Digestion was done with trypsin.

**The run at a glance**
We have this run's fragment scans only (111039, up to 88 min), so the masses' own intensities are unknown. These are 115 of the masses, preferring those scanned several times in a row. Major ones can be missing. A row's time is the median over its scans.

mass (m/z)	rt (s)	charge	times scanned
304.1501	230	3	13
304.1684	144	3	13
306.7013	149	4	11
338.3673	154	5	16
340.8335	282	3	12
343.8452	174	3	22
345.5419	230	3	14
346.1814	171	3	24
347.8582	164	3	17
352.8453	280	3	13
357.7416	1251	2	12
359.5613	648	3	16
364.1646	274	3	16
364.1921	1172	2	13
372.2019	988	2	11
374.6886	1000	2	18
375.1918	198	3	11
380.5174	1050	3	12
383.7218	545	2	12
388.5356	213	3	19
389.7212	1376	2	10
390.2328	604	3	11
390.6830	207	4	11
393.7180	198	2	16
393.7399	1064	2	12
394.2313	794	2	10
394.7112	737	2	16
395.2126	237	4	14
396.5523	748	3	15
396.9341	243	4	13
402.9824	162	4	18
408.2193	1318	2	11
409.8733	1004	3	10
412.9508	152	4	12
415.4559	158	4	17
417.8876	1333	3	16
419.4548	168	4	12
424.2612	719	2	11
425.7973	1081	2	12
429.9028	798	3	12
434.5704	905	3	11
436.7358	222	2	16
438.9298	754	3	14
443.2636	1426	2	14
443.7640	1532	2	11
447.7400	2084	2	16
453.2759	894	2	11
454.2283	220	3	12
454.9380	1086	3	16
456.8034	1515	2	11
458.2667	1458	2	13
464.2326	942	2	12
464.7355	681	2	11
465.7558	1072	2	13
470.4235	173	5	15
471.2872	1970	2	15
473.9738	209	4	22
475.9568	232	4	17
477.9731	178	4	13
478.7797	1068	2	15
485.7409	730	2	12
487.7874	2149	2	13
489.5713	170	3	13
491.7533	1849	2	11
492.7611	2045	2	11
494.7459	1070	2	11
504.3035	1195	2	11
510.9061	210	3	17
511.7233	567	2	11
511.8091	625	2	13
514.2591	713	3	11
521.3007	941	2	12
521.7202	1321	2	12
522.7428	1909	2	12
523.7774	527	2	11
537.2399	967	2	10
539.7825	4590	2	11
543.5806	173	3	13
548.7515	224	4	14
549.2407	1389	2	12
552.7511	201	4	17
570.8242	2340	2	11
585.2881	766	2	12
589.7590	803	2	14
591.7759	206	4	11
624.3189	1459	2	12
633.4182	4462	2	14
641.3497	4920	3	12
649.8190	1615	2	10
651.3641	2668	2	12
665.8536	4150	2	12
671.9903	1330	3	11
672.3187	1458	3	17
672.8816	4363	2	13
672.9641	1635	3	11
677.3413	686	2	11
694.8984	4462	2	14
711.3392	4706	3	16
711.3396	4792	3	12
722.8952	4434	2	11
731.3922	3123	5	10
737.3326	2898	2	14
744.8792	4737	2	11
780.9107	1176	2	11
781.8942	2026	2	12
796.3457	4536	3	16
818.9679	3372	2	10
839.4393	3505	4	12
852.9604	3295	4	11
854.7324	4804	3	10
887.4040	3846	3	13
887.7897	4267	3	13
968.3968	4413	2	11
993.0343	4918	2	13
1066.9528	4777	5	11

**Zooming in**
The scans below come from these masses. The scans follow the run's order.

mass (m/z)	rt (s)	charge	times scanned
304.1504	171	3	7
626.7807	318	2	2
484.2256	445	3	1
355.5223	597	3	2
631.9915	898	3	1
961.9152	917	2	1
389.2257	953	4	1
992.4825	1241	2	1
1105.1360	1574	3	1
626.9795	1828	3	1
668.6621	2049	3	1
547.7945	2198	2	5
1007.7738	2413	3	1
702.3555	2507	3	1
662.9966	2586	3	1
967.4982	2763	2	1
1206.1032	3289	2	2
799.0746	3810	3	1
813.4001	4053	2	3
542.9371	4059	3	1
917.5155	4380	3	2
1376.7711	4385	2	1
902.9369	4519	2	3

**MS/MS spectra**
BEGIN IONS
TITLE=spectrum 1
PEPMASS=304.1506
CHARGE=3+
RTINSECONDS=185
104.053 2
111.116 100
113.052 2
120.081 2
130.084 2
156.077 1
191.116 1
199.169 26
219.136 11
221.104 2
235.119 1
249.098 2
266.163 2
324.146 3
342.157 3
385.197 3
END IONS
Peptide matches:
1) GGRGGFDSR via the M+2 peak (confidence 30%)
Ions assigned: 120.08 is Imm-F; 156.08 is b4-NH3++; 324.15 is b7++; 385.20 is b5

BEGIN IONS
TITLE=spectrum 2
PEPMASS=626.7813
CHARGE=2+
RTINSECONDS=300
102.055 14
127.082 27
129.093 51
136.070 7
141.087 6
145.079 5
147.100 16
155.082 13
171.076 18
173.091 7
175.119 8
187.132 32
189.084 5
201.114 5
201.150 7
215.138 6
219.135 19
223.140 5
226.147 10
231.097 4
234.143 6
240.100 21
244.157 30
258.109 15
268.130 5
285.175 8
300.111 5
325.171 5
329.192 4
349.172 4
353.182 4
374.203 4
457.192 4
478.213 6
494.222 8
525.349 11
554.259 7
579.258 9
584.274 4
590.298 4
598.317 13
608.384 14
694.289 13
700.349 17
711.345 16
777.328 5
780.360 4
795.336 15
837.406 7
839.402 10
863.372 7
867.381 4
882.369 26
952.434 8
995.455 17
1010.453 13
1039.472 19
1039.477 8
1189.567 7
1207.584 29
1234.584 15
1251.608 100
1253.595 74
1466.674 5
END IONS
Peptide matches:
1) EQLSTSEEN[+0.9840]SK (confidence 99%)
Ions assigned: 102.06 is a1; 234.14 is y2; 240.10 is b2-H2O; 258.11 is b2; 349.17 is y3; 353.18 is b3-H2O; 478.21 is y4; 694.29 is y6; 777.33 is y7-H2O; 795.34 is y7; 882.37 is y8; 995.46 is y9

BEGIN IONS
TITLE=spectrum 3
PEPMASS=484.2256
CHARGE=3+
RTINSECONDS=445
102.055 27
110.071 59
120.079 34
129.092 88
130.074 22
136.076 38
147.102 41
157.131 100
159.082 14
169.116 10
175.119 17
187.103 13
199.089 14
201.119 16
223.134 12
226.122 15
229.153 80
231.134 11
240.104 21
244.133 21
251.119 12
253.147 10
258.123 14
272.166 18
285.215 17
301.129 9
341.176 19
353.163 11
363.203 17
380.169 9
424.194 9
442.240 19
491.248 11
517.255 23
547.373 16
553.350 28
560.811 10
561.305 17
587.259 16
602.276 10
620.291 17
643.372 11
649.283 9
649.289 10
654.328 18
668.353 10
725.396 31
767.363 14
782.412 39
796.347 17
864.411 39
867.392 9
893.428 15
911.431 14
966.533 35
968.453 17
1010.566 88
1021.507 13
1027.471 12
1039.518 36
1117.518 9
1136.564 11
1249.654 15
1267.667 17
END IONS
Peptide matches:
1) ASQHYPFENTEK (confidence 85%)
Ions assigned: 102.06 is Imm-E; 110.07 is Imm-H; 120.08 is Imm-F; 136.08 is Imm-Y; 424.19 is b4; 491.25 is y4; 587.26 is b5; 602.28 is y5-H2O; 620.29 is y5; 767.36 is y6; 864.41 is y7; 1027.47 is y8

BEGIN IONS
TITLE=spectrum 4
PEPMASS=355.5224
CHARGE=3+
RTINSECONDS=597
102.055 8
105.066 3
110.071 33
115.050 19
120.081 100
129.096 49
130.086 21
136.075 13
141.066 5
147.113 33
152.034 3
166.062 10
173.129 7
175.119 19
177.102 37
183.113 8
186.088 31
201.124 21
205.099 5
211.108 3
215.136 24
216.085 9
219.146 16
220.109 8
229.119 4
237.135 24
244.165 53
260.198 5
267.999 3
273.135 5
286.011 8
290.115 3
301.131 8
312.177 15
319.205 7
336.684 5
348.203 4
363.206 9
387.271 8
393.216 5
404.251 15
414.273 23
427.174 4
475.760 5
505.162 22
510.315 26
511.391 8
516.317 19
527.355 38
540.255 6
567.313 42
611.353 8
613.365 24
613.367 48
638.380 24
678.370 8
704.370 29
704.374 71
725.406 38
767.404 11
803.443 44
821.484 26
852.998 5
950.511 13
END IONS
Peptide matches:
1) GGFVHYGSIK (confidence 99%)
Ions assigned: 110.07 is Imm-H; 115.05 is b2; 120.08 is Imm-F; 130.09 is y1-NH3; 136.08 is Imm-Y; 147.11 is y1; 260.20 is y2; 393.22 is y7-H2O++; 404.25 is y4; 475.76 is y8++; 567.31 is y5; 704.37 is y6; 803.44 is y7; 950.51 is y8

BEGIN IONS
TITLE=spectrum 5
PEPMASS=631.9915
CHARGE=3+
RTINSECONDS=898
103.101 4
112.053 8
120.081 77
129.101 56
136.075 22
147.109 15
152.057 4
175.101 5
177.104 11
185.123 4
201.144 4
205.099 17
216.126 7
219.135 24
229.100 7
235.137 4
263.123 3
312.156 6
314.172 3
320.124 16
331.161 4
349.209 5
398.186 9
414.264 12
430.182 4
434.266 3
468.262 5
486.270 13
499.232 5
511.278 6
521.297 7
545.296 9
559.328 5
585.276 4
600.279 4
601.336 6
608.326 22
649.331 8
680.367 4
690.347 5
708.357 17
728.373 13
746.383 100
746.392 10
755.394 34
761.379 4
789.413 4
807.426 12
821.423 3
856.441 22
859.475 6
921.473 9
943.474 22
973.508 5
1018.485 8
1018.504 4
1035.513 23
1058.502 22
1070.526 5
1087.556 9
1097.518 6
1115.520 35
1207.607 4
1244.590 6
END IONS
Peptide matches:
1) SKDTLYVNNIPYHTTK (confidence 90%)
Ions assigned: 129.10 is y1-H2O; 136.08 is Imm-Y; 331.16 is b3; 349.21 is y3; 398.19 is int(PYH); 468.26 is y4-H2O; 486.27 is y4; 499.23 is int(PYHT); 545.30 is b5; 600.28 is int(PYHTT); 649.33 is y5; 680.37 is a6; 690.35 is b6-H2O; 708.36 is b6; 728.37 is y6-H2O; 746.38 is y6; 789.41 is b7-H2O; 807.43 is b7; 859.48 is y7; 921.47 is b8; 973.51 is y8; 1018.49 is b9-NH3; 1035.51 is b9; 1070.53 is y9-NH3; 1087.56 is y9
Likely co-fragmented peptide: FGDSTFSSSTVK/2 at m/z 631.80, with 205.10 is b2; 320.12 is b3; 521.30 is y5; 608.33 is y6; 755.39 is y7; 856.44 is y8; 943.47 is y9; 1058.50 is y10; 1115.52 is y11

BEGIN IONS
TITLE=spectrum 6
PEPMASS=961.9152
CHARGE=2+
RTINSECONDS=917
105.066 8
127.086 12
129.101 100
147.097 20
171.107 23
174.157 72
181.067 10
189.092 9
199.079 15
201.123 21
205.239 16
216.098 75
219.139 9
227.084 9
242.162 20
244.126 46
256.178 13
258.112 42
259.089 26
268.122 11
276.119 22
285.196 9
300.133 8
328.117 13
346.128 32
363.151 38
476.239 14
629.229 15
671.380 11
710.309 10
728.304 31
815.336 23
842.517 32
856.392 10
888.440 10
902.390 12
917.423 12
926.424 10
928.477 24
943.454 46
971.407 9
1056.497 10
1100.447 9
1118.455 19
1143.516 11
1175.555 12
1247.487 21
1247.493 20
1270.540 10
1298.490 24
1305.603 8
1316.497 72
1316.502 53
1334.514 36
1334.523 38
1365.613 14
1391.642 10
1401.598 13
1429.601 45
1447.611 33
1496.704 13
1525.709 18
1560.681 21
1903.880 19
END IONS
Peptide matches:
1) NTM[+15.9949]EHVSSSEESIISQE (confidence 90%)
2) NTMEH[+15.9949]VSSSEESIISQE (confidence 5%)
These differ only in where the modification sits.
Ions assigned (first sequence): 216.10 is b2; 258.11 is y2-H2O; 259.09 is y2-NH3; 276.12 is y2; 346.13 is y3-NH3; 363.15 is y3; 476.24 is y4; 629.23 is b5; 728.30 is b6; 815.34 is b7; 917.42 is y8-NH3; 1100.45 is b10-H2O; 1118.46 is b10; 1247.49 is b11; 1316.50 is b12-H2O; 1334.51 is b12; 1429.60 is b13-H2O; 1447.61 is b13; 1560.68 is b14

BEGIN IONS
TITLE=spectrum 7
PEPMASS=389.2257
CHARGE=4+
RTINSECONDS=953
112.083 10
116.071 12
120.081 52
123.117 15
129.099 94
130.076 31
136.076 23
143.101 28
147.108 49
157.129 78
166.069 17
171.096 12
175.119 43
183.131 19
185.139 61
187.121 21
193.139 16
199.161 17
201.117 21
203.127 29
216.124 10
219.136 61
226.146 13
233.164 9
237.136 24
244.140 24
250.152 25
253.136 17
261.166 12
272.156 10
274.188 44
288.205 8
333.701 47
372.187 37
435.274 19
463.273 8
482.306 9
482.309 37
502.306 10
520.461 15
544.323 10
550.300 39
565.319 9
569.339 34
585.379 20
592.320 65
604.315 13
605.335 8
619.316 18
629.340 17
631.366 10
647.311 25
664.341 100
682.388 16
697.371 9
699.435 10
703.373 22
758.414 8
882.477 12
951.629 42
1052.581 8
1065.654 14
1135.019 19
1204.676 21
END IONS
Peptide matches:
1) IVHPPKPPADLDVR (confidence 90%)
Ions assigned: 175.12 is y1; 274.19 is y2; 372.19 is y3-NH3; 502.31 is y4; 544.32 is b5; 882.48 is y8; 1052.58 is b10; 1204.68 is y11

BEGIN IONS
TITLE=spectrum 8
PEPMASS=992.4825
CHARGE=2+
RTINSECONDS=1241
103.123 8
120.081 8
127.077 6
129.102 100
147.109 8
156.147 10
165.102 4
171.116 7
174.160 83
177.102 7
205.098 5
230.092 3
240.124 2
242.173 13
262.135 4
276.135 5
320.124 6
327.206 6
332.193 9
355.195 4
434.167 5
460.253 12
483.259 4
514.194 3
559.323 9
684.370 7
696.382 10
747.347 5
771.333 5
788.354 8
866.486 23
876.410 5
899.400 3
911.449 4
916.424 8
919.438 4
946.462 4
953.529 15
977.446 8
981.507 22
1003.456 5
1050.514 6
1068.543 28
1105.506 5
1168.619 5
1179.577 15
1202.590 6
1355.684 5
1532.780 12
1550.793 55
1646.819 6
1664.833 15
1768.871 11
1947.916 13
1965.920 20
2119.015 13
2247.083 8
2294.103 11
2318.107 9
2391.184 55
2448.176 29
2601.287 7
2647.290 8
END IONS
Peptide matches:
1) GFDNPSGLQSN[+0.9840]GLHVQGQK (confidence 99%)
Ions assigned: 120.08 is Imm-F; 129.10 is y1-H2O; 177.10 is a2; 205.10 is b2; 320.12 is b3; 332.19 is y3; 434.17 is b4; 460.25 is y4; 483.26 is int(PSGLQ); 514.19 is b5-NH3; 559.32 is y5; 696.38 is y6; 771.33 is b8-NH3; 788.35 is b8; 866.49 is y8; 899.40 is b9-NH3; 916.42 is b9; 919.44 is b18++; 981.51 is y9; 1003.46 is b10; 1068.54 is y10; 1179.58 is y11-NH3; 1532.78 is y15-H2O; 1550.79 is y15; 1646.82 is y16-H2O; 1664.83 is y16

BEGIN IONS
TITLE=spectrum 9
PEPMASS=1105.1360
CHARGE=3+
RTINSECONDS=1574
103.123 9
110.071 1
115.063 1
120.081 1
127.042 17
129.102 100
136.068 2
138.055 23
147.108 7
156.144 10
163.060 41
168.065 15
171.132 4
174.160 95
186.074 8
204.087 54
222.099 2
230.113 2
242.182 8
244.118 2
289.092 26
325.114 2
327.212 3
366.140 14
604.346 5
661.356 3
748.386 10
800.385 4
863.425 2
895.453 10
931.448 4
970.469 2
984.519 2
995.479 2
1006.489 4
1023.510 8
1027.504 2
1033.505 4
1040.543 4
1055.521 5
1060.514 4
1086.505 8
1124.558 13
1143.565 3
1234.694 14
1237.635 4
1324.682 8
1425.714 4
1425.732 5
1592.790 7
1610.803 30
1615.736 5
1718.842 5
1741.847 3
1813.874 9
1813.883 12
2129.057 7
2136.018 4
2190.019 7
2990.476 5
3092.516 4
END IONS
Peptide matches:
1) N[+1702.5813]ATSLTQFSADSLQK (confidence 90%)
Ions assigned: 120.08 is Imm-F; 129.10 is y1-H2O; 138.06 is HexNAc fragment oxonium; 168.07 is HexNAc-2H2O oxonium; 186.07 is HexNAc-H2O oxonium; 204.09 is HexNAc oxonium; 366.14 is HexHexNAc oxonium; 661.36 is y6; 748.39 is y7; 863.43 is b8; 895.45 is y8; 1006.49 is y9-NH3; 1023.51 is y9; 1124.56 is y10; 1237.64 is y11; 1324.68 is y12; 1425.71 is y13; 1610.80 is Y0; 1813.88 is Y1

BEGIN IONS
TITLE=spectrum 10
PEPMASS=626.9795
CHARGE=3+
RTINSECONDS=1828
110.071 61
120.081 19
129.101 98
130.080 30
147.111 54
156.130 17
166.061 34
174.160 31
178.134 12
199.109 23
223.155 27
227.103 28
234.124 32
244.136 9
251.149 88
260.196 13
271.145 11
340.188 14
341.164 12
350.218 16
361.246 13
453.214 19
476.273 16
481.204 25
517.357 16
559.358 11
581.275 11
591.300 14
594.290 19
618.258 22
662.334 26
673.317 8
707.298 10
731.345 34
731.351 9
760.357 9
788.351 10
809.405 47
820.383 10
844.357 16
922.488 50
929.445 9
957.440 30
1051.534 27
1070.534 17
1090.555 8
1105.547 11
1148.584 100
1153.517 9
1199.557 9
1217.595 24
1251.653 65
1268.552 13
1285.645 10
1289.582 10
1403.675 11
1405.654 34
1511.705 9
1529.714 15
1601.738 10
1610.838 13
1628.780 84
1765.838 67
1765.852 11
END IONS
Peptide matches:
1) LHVEDHPELFADDTIK (confidence 99%)
Ions assigned: 110.07 is Imm-H; 120.08 is Imm-F; 129.10 is y1-H2O; 147.11 is y1; 199.11 is int(PE-CO); 223.16 is a2; 227.10 is int(PE); 251.15 is b2; 260.20 is y2; 340.19 is int(PEL); 350.22 is b3; 361.25 is y3; 476.27 is y4; 481.20 is int(HVED); 591.30 is y5; 594.29 is b5; 662.33 is y6; 673.32 is int(PELFAD); 731.35 is b6; 809.41 is y7; 922.49 is y8; 929.45 is a8; 957.44 is b8; 1051.53 is y9; 1070.53 is b9; 1148.58 is y10; 1217.60 is b10; 1285.65 is y11; 1403.68 is b12; 1511.71 is y13-H2O; 1529.71 is y13; 1601.74 is b14-H2O; 1628.78 is y14; 1765.84 is y15

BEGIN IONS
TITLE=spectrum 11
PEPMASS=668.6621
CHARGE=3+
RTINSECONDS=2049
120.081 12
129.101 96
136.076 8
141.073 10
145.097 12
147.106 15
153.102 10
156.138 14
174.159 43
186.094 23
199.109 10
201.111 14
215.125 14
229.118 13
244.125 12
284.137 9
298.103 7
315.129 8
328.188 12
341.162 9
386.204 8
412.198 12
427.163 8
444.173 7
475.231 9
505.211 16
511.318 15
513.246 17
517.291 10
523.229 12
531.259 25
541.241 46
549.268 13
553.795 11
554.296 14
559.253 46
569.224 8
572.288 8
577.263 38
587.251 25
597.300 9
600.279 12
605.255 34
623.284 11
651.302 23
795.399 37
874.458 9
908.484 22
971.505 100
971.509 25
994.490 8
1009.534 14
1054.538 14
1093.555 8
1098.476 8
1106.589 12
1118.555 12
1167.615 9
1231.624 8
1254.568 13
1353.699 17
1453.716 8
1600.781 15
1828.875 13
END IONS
Peptide matches:
1) ANEEIDVLM[+15.9949]PGYTHLQR via the M+2 peak (confidence 75%)
Ions assigned: 136.08 is Imm-Y; 298.10 is b3-NH3; 315.13 is b3; 444.17 is b4; 874.46 is y7; 971.51 is y8; 1054.54 is y9-CH4SO; 1118.56 is y9; 1231.62 is y10

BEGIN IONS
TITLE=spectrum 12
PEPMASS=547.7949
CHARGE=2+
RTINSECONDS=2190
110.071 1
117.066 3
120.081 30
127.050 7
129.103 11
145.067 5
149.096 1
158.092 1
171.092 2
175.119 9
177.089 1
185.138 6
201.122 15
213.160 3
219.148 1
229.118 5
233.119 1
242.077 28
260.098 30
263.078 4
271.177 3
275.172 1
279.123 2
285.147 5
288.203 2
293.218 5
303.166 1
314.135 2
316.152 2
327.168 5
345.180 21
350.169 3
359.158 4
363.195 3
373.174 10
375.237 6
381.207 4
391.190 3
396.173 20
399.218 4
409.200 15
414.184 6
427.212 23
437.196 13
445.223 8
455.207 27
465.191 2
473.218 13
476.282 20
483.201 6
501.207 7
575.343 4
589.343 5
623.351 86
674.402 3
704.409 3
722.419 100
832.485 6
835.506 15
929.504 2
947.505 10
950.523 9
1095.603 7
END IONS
Peptide matches:
1) GSDIVFTSIR (confidence 99%)
Ions assigned: 117.07 is a2; 120.08 is Imm-F; 127.05 is b2-H2O; 158.09 is y1-NH3; 175.12 is y1; 201.12 is int(SI); 213.16 is int(IV); 229.12 is int(DI); 242.08 is b3-H2O; 271.18 is y2-NH3; 288.20 is y2; 316.15 is int(SDI); 373.17 is b4; 375.24 is y3; 476.28 is y4; 623.35 is y5; 704.41 is y6-H2O; 722.42 is y6; 835.51 is y7; 950.52 is y8

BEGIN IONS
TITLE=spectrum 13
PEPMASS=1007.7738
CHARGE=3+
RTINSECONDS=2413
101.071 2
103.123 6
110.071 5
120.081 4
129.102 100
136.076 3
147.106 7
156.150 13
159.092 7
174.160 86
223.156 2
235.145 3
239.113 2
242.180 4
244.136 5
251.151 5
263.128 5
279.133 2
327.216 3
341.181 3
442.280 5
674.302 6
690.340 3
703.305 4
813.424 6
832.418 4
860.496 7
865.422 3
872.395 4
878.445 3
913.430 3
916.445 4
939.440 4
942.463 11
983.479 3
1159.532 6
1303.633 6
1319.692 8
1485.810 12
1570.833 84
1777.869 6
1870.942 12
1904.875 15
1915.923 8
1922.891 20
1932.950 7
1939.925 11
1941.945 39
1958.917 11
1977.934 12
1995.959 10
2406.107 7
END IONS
Peptide matches: unassigned

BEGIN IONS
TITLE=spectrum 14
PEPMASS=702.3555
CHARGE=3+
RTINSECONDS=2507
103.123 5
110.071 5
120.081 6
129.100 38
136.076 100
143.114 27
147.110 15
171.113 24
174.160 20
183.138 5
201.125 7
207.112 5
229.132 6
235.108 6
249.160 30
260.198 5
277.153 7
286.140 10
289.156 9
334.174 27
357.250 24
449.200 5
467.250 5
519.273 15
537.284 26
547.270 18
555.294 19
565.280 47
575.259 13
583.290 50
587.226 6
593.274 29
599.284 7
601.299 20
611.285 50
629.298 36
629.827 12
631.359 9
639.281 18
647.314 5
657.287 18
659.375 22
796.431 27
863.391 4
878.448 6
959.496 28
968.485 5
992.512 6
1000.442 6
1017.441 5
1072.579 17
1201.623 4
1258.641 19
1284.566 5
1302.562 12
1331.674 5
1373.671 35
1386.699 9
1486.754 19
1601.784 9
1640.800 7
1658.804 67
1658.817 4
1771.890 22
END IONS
Peptide matches:
1) VAYIGDIDGELYHSSQPLK (confidence 99%)
Ions assigned: 110.07 is Imm-H; 136.08 is Imm-Y; 171.11 is b2; 207.11 is int(AY-CO); 235.11 is int(AY); 249.16 is int(YI-CO); 260.20 is y2; 277.15 is int(YI); 286.14 is int(IGD); 334.17 is b3; 357.25 is y3; 449.20 is int(YIGD); 601.30 is b6-H2O; 629.83 is y11++; 659.38 is y6; 796.43 is y7; 959.50 is y8; 1072.58 is y9; 1201.62 is y10; 1258.64 is y11; 1373.67 is y12; 1486.75 is y13; 1601.78 is y14; 1640.80 is y15-H2O; 1658.80 is y15; 1771.89 is y16

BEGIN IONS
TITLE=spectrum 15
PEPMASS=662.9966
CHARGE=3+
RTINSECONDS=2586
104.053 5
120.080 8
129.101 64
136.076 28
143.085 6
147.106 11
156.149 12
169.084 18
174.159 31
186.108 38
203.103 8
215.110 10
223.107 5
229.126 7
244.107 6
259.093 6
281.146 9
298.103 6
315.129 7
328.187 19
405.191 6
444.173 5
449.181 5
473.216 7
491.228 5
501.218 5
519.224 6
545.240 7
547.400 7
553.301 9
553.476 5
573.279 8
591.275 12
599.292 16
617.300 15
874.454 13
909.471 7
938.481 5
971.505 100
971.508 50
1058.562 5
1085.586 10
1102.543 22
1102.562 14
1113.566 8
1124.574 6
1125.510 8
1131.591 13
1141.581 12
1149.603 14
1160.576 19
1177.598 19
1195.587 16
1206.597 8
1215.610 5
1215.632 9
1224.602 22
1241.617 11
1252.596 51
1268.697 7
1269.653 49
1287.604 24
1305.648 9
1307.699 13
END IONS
Peptide matches:
1) ANEEIDVLMPGYTHLQR via the M+1 peak (confidence 85%)
Ions assigned: 104.05 is Imm-M; 136.08 is Imm-Y; 298.10 is b3-NH3; 315.13 is b3; 328.19 is int(IDV); 444.17 is b4; 874.45 is y7; 971.51 is y8; 1102.54 is y9; 1215.63 is y10

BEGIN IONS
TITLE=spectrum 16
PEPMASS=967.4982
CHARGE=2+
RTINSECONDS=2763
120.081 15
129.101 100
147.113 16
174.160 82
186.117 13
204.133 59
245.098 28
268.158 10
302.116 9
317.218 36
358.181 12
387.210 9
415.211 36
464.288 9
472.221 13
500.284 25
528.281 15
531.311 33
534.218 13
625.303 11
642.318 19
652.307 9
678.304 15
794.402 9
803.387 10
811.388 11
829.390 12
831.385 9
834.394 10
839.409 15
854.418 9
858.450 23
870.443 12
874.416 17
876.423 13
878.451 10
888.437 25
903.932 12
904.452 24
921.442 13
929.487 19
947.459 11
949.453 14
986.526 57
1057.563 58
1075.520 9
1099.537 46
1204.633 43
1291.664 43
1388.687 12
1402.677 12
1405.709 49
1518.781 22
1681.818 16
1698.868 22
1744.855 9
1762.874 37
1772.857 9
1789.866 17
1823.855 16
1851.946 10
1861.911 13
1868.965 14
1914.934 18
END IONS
Peptide matches:
1) LGPM[+15.9949]LNSFAGANNVDVIGK via the M+1 peak (confidence 70%)
2) LGP[+15.9949]MLNSFAGANNVDVIGK via the M+1 peak (confidence 30%)
These differ only in where the modification sits.
Ions assigned (first sequence): 120.08 is Imm-F; 129.10 is y1-H2O; 147.11 is y1; 204.13 is y2; 302.12 is int(GPM[+15.9949]); 317.22 is y3; 358.18 is int(PM[+15.9949]L); 464.29 is b5-CH4SO; 472.22 is int(PM[+15.9949]LN); 528.28 is b5; 531.31 is y5; 625.30 is b6-NH3; 642.32 is b6; 876.42 is b8; 929.49 is y9; 947.46 is b9; 986.53 is y10; 1057.56 is y11; 1075.52 is b11; 1204.63 is y12; 1291.66 is y13; 1388.69 is y14-NH3; 1402.68 is b14; 1405.71 is y14; 1518.78 is y15; 1698.87 is y17-CH4SO; 1744.86 is y17-H2O; 1762.87 is y17

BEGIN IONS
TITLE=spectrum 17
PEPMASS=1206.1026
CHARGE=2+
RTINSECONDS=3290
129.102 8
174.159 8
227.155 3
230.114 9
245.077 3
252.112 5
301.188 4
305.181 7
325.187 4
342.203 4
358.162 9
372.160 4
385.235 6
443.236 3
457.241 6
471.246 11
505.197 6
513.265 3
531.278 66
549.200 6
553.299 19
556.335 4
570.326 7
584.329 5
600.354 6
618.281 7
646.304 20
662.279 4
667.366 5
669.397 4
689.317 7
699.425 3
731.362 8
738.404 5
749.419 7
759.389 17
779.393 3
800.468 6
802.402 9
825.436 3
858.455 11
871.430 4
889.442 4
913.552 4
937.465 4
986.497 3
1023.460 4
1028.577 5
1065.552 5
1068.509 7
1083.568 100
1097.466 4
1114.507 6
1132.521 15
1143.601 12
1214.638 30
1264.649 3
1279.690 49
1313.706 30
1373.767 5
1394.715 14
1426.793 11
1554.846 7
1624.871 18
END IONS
Peptide matches:
1) LLDELM[+15.9949]ASQDPVPQVLDPESAK (confidence 99%)
Ions assigned: 129.10 is y1-H2O; 245.08 is int(DE); 305.18 is y3; 325.19 is int(VPQ); 342.20 is b3; 358.16 is int(LDE); 471.25 is b4; 505.20 is int(DELM[+15.9949]); 513.27 is y5-H2O; 531.28 is y5; 553.30 is int(PQVLD); 556.34 is a5; 584.33 is b5; 646.30 is y6; 667.37 is b6-CH4SO; 731.36 is b6; 738.40 is b7-CH4SO; 759.39 is y7; 802.40 is b7; 825.44 is b8-CH4SO; 858.46 is y8; 871.43 is b8-H2O; 889.44 is b8; 1065.55 is y10-H2O; 1083.57 is y10; 1114.51 is b10-H2O; 1132.52 is b10; 1264.65 is b12-CH4SO; 1279.69 is y12; 1394.72 is y13

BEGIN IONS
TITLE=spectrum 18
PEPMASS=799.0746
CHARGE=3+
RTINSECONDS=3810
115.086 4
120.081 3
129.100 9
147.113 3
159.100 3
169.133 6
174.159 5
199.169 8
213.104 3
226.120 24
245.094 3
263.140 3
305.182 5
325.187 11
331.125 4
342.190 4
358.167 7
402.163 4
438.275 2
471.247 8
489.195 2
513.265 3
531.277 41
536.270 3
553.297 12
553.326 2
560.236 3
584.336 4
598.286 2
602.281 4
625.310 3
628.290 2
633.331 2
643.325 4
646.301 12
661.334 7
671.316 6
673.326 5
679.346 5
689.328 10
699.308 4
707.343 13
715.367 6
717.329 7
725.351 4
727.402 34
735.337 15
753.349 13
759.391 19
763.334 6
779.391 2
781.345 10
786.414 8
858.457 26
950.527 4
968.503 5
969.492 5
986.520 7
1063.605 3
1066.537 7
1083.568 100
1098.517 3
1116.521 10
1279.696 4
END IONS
Against scan 17, this peptide measures about 15.99 Da lighter. Recurring here: that scan's b5, y3, y5, y6, y7, y8, y10 and y12. Moved by the same mass: that scan's b6 to 715.37, b7 to 786.41, b10 to 1116.52.
Peptide matches:
1) LLDELMASQDPVPQVLDPESAK (confidence 99%)
Ions assigned: 147.11 is y1; 226.12 is int(PQ); 305.18 is y3; 325.19 is int(VPQ); 331.13 is int(SQD); 402.16 is int(ASQD); 438.28 is int(PQVL); 471.25 is b4; 513.27 is y5-H2O; 531.28 is y5; 553.30 is int(PQVLD); 584.34 is b5; 628.29 is y6-H2O; 646.30 is y6; 715.37 is b6; 759.39 is y7; 786.41 is b7; 858.46 is y8; 968.50 is y9-H2O; 969.49 is y9-NH3; 986.52 is y9; 1066.54 is y10-NH3; 1083.57 is y10; 1098.52 is b10-H2O; 1116.52 is b10; 1279.70 is y12

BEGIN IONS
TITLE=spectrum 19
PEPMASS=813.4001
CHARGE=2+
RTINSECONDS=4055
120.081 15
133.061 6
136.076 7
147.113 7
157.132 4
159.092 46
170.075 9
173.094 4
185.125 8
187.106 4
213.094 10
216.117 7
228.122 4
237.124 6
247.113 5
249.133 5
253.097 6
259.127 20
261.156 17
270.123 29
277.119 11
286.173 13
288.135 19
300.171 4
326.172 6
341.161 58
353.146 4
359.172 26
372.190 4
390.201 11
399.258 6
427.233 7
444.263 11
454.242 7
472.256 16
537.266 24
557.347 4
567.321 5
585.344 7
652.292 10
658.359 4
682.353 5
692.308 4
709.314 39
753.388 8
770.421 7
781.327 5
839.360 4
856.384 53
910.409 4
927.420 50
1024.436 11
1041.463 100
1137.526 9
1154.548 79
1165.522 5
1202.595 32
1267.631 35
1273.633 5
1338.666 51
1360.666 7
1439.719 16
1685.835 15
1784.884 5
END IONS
Peptide matches:
1) WTALLNAFGDFENK (confidence 99%)
Ions assigned: 120.08 is Imm-F; 147.11 is y1; 159.09 is Imm-W; 173.09 is int(TA); 261.16 is y2; 270.12 is b2-H2O; 277.12 is int(FE); 288.14 is b2; 341.16 is b3-H2O; 359.17 is b3; 372.19 is y3-H2O; 390.20 is y3; 399.26 is int(TALL); 444.26 is a4; 454.24 is b4-H2O; 472.26 is b4; 537.27 is y4; 557.35 is a5; 585.34 is b5; 652.29 is y5; 682.35 is b6-NH3; 709.31 is y6; 753.39 is b7-NH3; 770.42 is b7; 839.36 is y7-NH3; 856.38 is y7; 927.42 is y8; 1024.44 is y9-NH3; 1041.46 is y9; 1137.53 is y10-NH3; 1154.55 is y10; 1267.63 is y11; 1338.67 is y12; 1439.72 is y13
Likely co-fragmented peptide: YTFEIVPDISAPNAFDHVFQK/3 at m/z 813.41, with 1202.60 is y10; 1273.63 is y11; 1360.67 is y12; 1685.84 is y15

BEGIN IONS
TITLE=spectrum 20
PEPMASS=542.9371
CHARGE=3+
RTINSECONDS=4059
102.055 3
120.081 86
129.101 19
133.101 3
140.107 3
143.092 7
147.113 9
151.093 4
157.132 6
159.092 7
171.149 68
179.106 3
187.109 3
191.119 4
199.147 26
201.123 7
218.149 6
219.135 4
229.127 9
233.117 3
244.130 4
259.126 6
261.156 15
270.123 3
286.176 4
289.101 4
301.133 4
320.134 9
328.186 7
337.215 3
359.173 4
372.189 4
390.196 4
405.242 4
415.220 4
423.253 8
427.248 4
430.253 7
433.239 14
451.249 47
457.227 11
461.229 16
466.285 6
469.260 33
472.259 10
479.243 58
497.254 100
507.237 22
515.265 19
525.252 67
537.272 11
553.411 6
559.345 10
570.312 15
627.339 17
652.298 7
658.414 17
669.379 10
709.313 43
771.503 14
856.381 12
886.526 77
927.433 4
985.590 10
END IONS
Peptide matches:
1) WTALLNAFGDFENK via the M+1 peak (confidence 98%)
Ions assigned: 102.06 is Imm-E; 120.08 is Imm-F; 129.10 is y1-H2O; 147.11 is y1; 159.09 is Imm-W; 244.13 is y2-NH3; 261.16 is y2; 270.12 is b2-H2O; 286.18 is int(TAL); 359.17 is b3; 372.19 is y3-H2O; 390.20 is y3; 472.26 is b4; 537.27 is y4; 652.30 is y5; 709.31 is y6; 856.38 is y7; 927.43 is y8

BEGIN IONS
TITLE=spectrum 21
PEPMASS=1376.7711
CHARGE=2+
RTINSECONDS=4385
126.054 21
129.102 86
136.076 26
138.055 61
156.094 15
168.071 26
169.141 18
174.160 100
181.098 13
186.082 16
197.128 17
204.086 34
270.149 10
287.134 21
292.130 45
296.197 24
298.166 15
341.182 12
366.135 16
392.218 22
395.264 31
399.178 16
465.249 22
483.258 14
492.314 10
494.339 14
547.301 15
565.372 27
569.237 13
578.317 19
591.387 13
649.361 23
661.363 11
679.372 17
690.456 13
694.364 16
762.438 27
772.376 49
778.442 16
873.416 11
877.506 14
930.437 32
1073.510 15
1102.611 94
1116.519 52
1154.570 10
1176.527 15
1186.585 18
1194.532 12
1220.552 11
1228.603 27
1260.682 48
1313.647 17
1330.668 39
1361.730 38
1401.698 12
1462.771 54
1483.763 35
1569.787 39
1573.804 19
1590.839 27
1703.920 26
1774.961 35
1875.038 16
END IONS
Peptide matches:
1) GQTPVPVVVVALQTTGTPSGVIASVSGTK via the M+2 peak (confidence 99%)
Ions assigned: 129.10 is y1-H2O; 287.13 is b3; 296.20 is int(VPV); 341.18 is int(PSGV); 392.22 is y4; 395.26 is int(VPVV); 465.25 is b5-H2O; 483.26 is b5; 494.34 is int(PVVVV); 565.37 is int(PVVVVA); 578.32 is y6; 591.39 is int(PVPVVV); 649.36 is y7; 661.36 is b7-H2O; 679.37 is b7; 762.44 is y8; 778.44 is b8; 877.51 is b9; 1102.61 is y12; 1260.68 is y14; 1361.73 is y15; 1462.77 is y16; 1573.80 is y17-NH3; 1590.84 is y17; 1703.92 is y18; 1774.96 is y19

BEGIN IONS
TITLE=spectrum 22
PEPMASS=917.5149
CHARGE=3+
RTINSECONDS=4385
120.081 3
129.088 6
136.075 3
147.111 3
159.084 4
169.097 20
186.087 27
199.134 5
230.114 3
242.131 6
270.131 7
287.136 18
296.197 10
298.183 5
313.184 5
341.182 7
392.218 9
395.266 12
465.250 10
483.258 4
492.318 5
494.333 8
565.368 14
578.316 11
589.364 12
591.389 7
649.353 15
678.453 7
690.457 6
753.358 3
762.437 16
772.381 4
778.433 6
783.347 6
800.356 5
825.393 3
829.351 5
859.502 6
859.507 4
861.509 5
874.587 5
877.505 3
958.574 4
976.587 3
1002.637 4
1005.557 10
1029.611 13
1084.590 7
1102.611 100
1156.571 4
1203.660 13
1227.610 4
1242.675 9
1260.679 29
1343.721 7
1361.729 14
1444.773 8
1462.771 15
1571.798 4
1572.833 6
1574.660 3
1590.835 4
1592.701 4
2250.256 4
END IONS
Peptide matches:
1) GQTPVPVVVVALQTTGTPSGVIASVSGTK (confidence 99%)
Ions assigned: 147.11 is y1; 186.09 is b2; 230.11 is int(QT); 287.14 is b3; 296.20 is int(VPV); 341.18 is int(PSGV); 392.22 is y4; 395.27 is int(VPVV); 465.25 is b5-H2O; 483.26 is b5; 492.32 is int(PVPVV); 494.33 is int(PVVVV); 565.37 is int(PVVVVA); 578.32 is y6; 591.39 is int(PVPVVV); 649.35 is y7; 762.44 is y8; 859.50 is b9-H2O; 861.51 is y9; 958.57 is b10-H2O; 976.59 is b10; 1005.56 is y11; 1029.61 is b11-H2O; 1084.59 is y12-H2O; 1102.61 is y12; 1203.66 is y13; 1242.68 is y14-H2O; 1260.68 is y14; 1343.72 is y15-H2O; 1361.73 is y15; 1444.77 is y16-H2O; 1462.77 is y16; 1572.83 is y17-H2O; 1590.84 is y17; 2250.26 is y24-H2O

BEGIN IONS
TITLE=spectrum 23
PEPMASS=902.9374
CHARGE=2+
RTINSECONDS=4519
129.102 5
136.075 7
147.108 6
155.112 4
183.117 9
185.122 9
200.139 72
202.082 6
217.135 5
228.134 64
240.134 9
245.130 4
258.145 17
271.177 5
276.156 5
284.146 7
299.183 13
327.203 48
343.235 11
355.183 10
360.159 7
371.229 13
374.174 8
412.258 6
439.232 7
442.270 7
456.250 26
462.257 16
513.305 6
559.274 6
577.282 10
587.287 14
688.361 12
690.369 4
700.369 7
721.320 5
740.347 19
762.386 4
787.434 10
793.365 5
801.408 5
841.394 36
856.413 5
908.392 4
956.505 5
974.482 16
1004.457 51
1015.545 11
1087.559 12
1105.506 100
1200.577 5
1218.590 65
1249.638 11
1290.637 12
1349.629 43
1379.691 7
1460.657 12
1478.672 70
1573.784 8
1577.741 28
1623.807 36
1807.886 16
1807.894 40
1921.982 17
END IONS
Peptide matches:
1) NLVEMLTYTYDSVEK (confidence 99%)
Ions assigned: 129.10 is y1-H2O; 136.08 is Imm-Y; 200.14 is a2; 217.14 is int(ML-CO); 228.13 is b2; 245.13 is int(ML); 258.15 is y2-H2O; 276.16 is y2; 327.20 is b3; 360.16 is int(VEM); 374.17 is int(EML); 456.25 is b4; 462.26 is y4; 559.27 is y5-H2O; 577.28 is y5; 587.29 is b5; 700.37 is b6; 740.35 is y6; 841.39 is y7; 1004.46 is y8; 1105.51 is y9; 1200.58 is y10-H2O; 1218.59 is y10; 1349.63 is y11; 1460.66 is y12-H2O; 1478.67 is y12; 1577.74 is y13

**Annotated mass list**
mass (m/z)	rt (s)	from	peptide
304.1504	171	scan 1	GGRGGFDSR via the M+2 peak (only a guess)
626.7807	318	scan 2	EQLSTSEEN[+0.9840]SK
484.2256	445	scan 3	ASQHYPFENTEK
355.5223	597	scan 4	GGFVHYGSIK
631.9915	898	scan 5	SKDTLYVNNIPYHTTK
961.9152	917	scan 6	NTM[+15.9949]EHVSSSEESIISQE (site uncertain)
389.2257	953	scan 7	IVHPPKPPADLDVR
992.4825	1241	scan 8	GFDNPSGLQSN[+0.9840]GLHVQGQK
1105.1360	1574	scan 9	N[+1702.5813]ATSLTQFSADSLQK
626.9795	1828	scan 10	LHVEDHPELFADDTIK
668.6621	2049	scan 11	ANEEIDVLM[+15.9949]PGYTHLQR via the M+2 peak (uncertain)
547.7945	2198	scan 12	GSDIVFTSIR
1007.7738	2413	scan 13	unassigned
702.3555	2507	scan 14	VAYIGDIDGELYHSSQPLK
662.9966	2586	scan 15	ANEEIDVLMPGYTHLQR via the M+1 peak
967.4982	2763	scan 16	LGPM[+15.9949]LNSFAGANNVDVIGK via the M+1 peak (site uncertain)
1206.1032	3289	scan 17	LLDELM[+15.9949]ASQDPVPQVLDPESAK
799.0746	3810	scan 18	LLDELMASQDPVPQVLDPESAK
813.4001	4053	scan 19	WTALLNAFGDFENK
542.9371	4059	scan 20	WTALLNAFGDFENK via the M+1 peak
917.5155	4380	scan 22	GQTPVPVVVVALQTTGTPSGVIASVSGTK
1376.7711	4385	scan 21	GQTPVPVVVVALQTTGTPSGVIASVSGTK via the M+2 peak
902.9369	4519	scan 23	NLVEMLTYTYDSVEK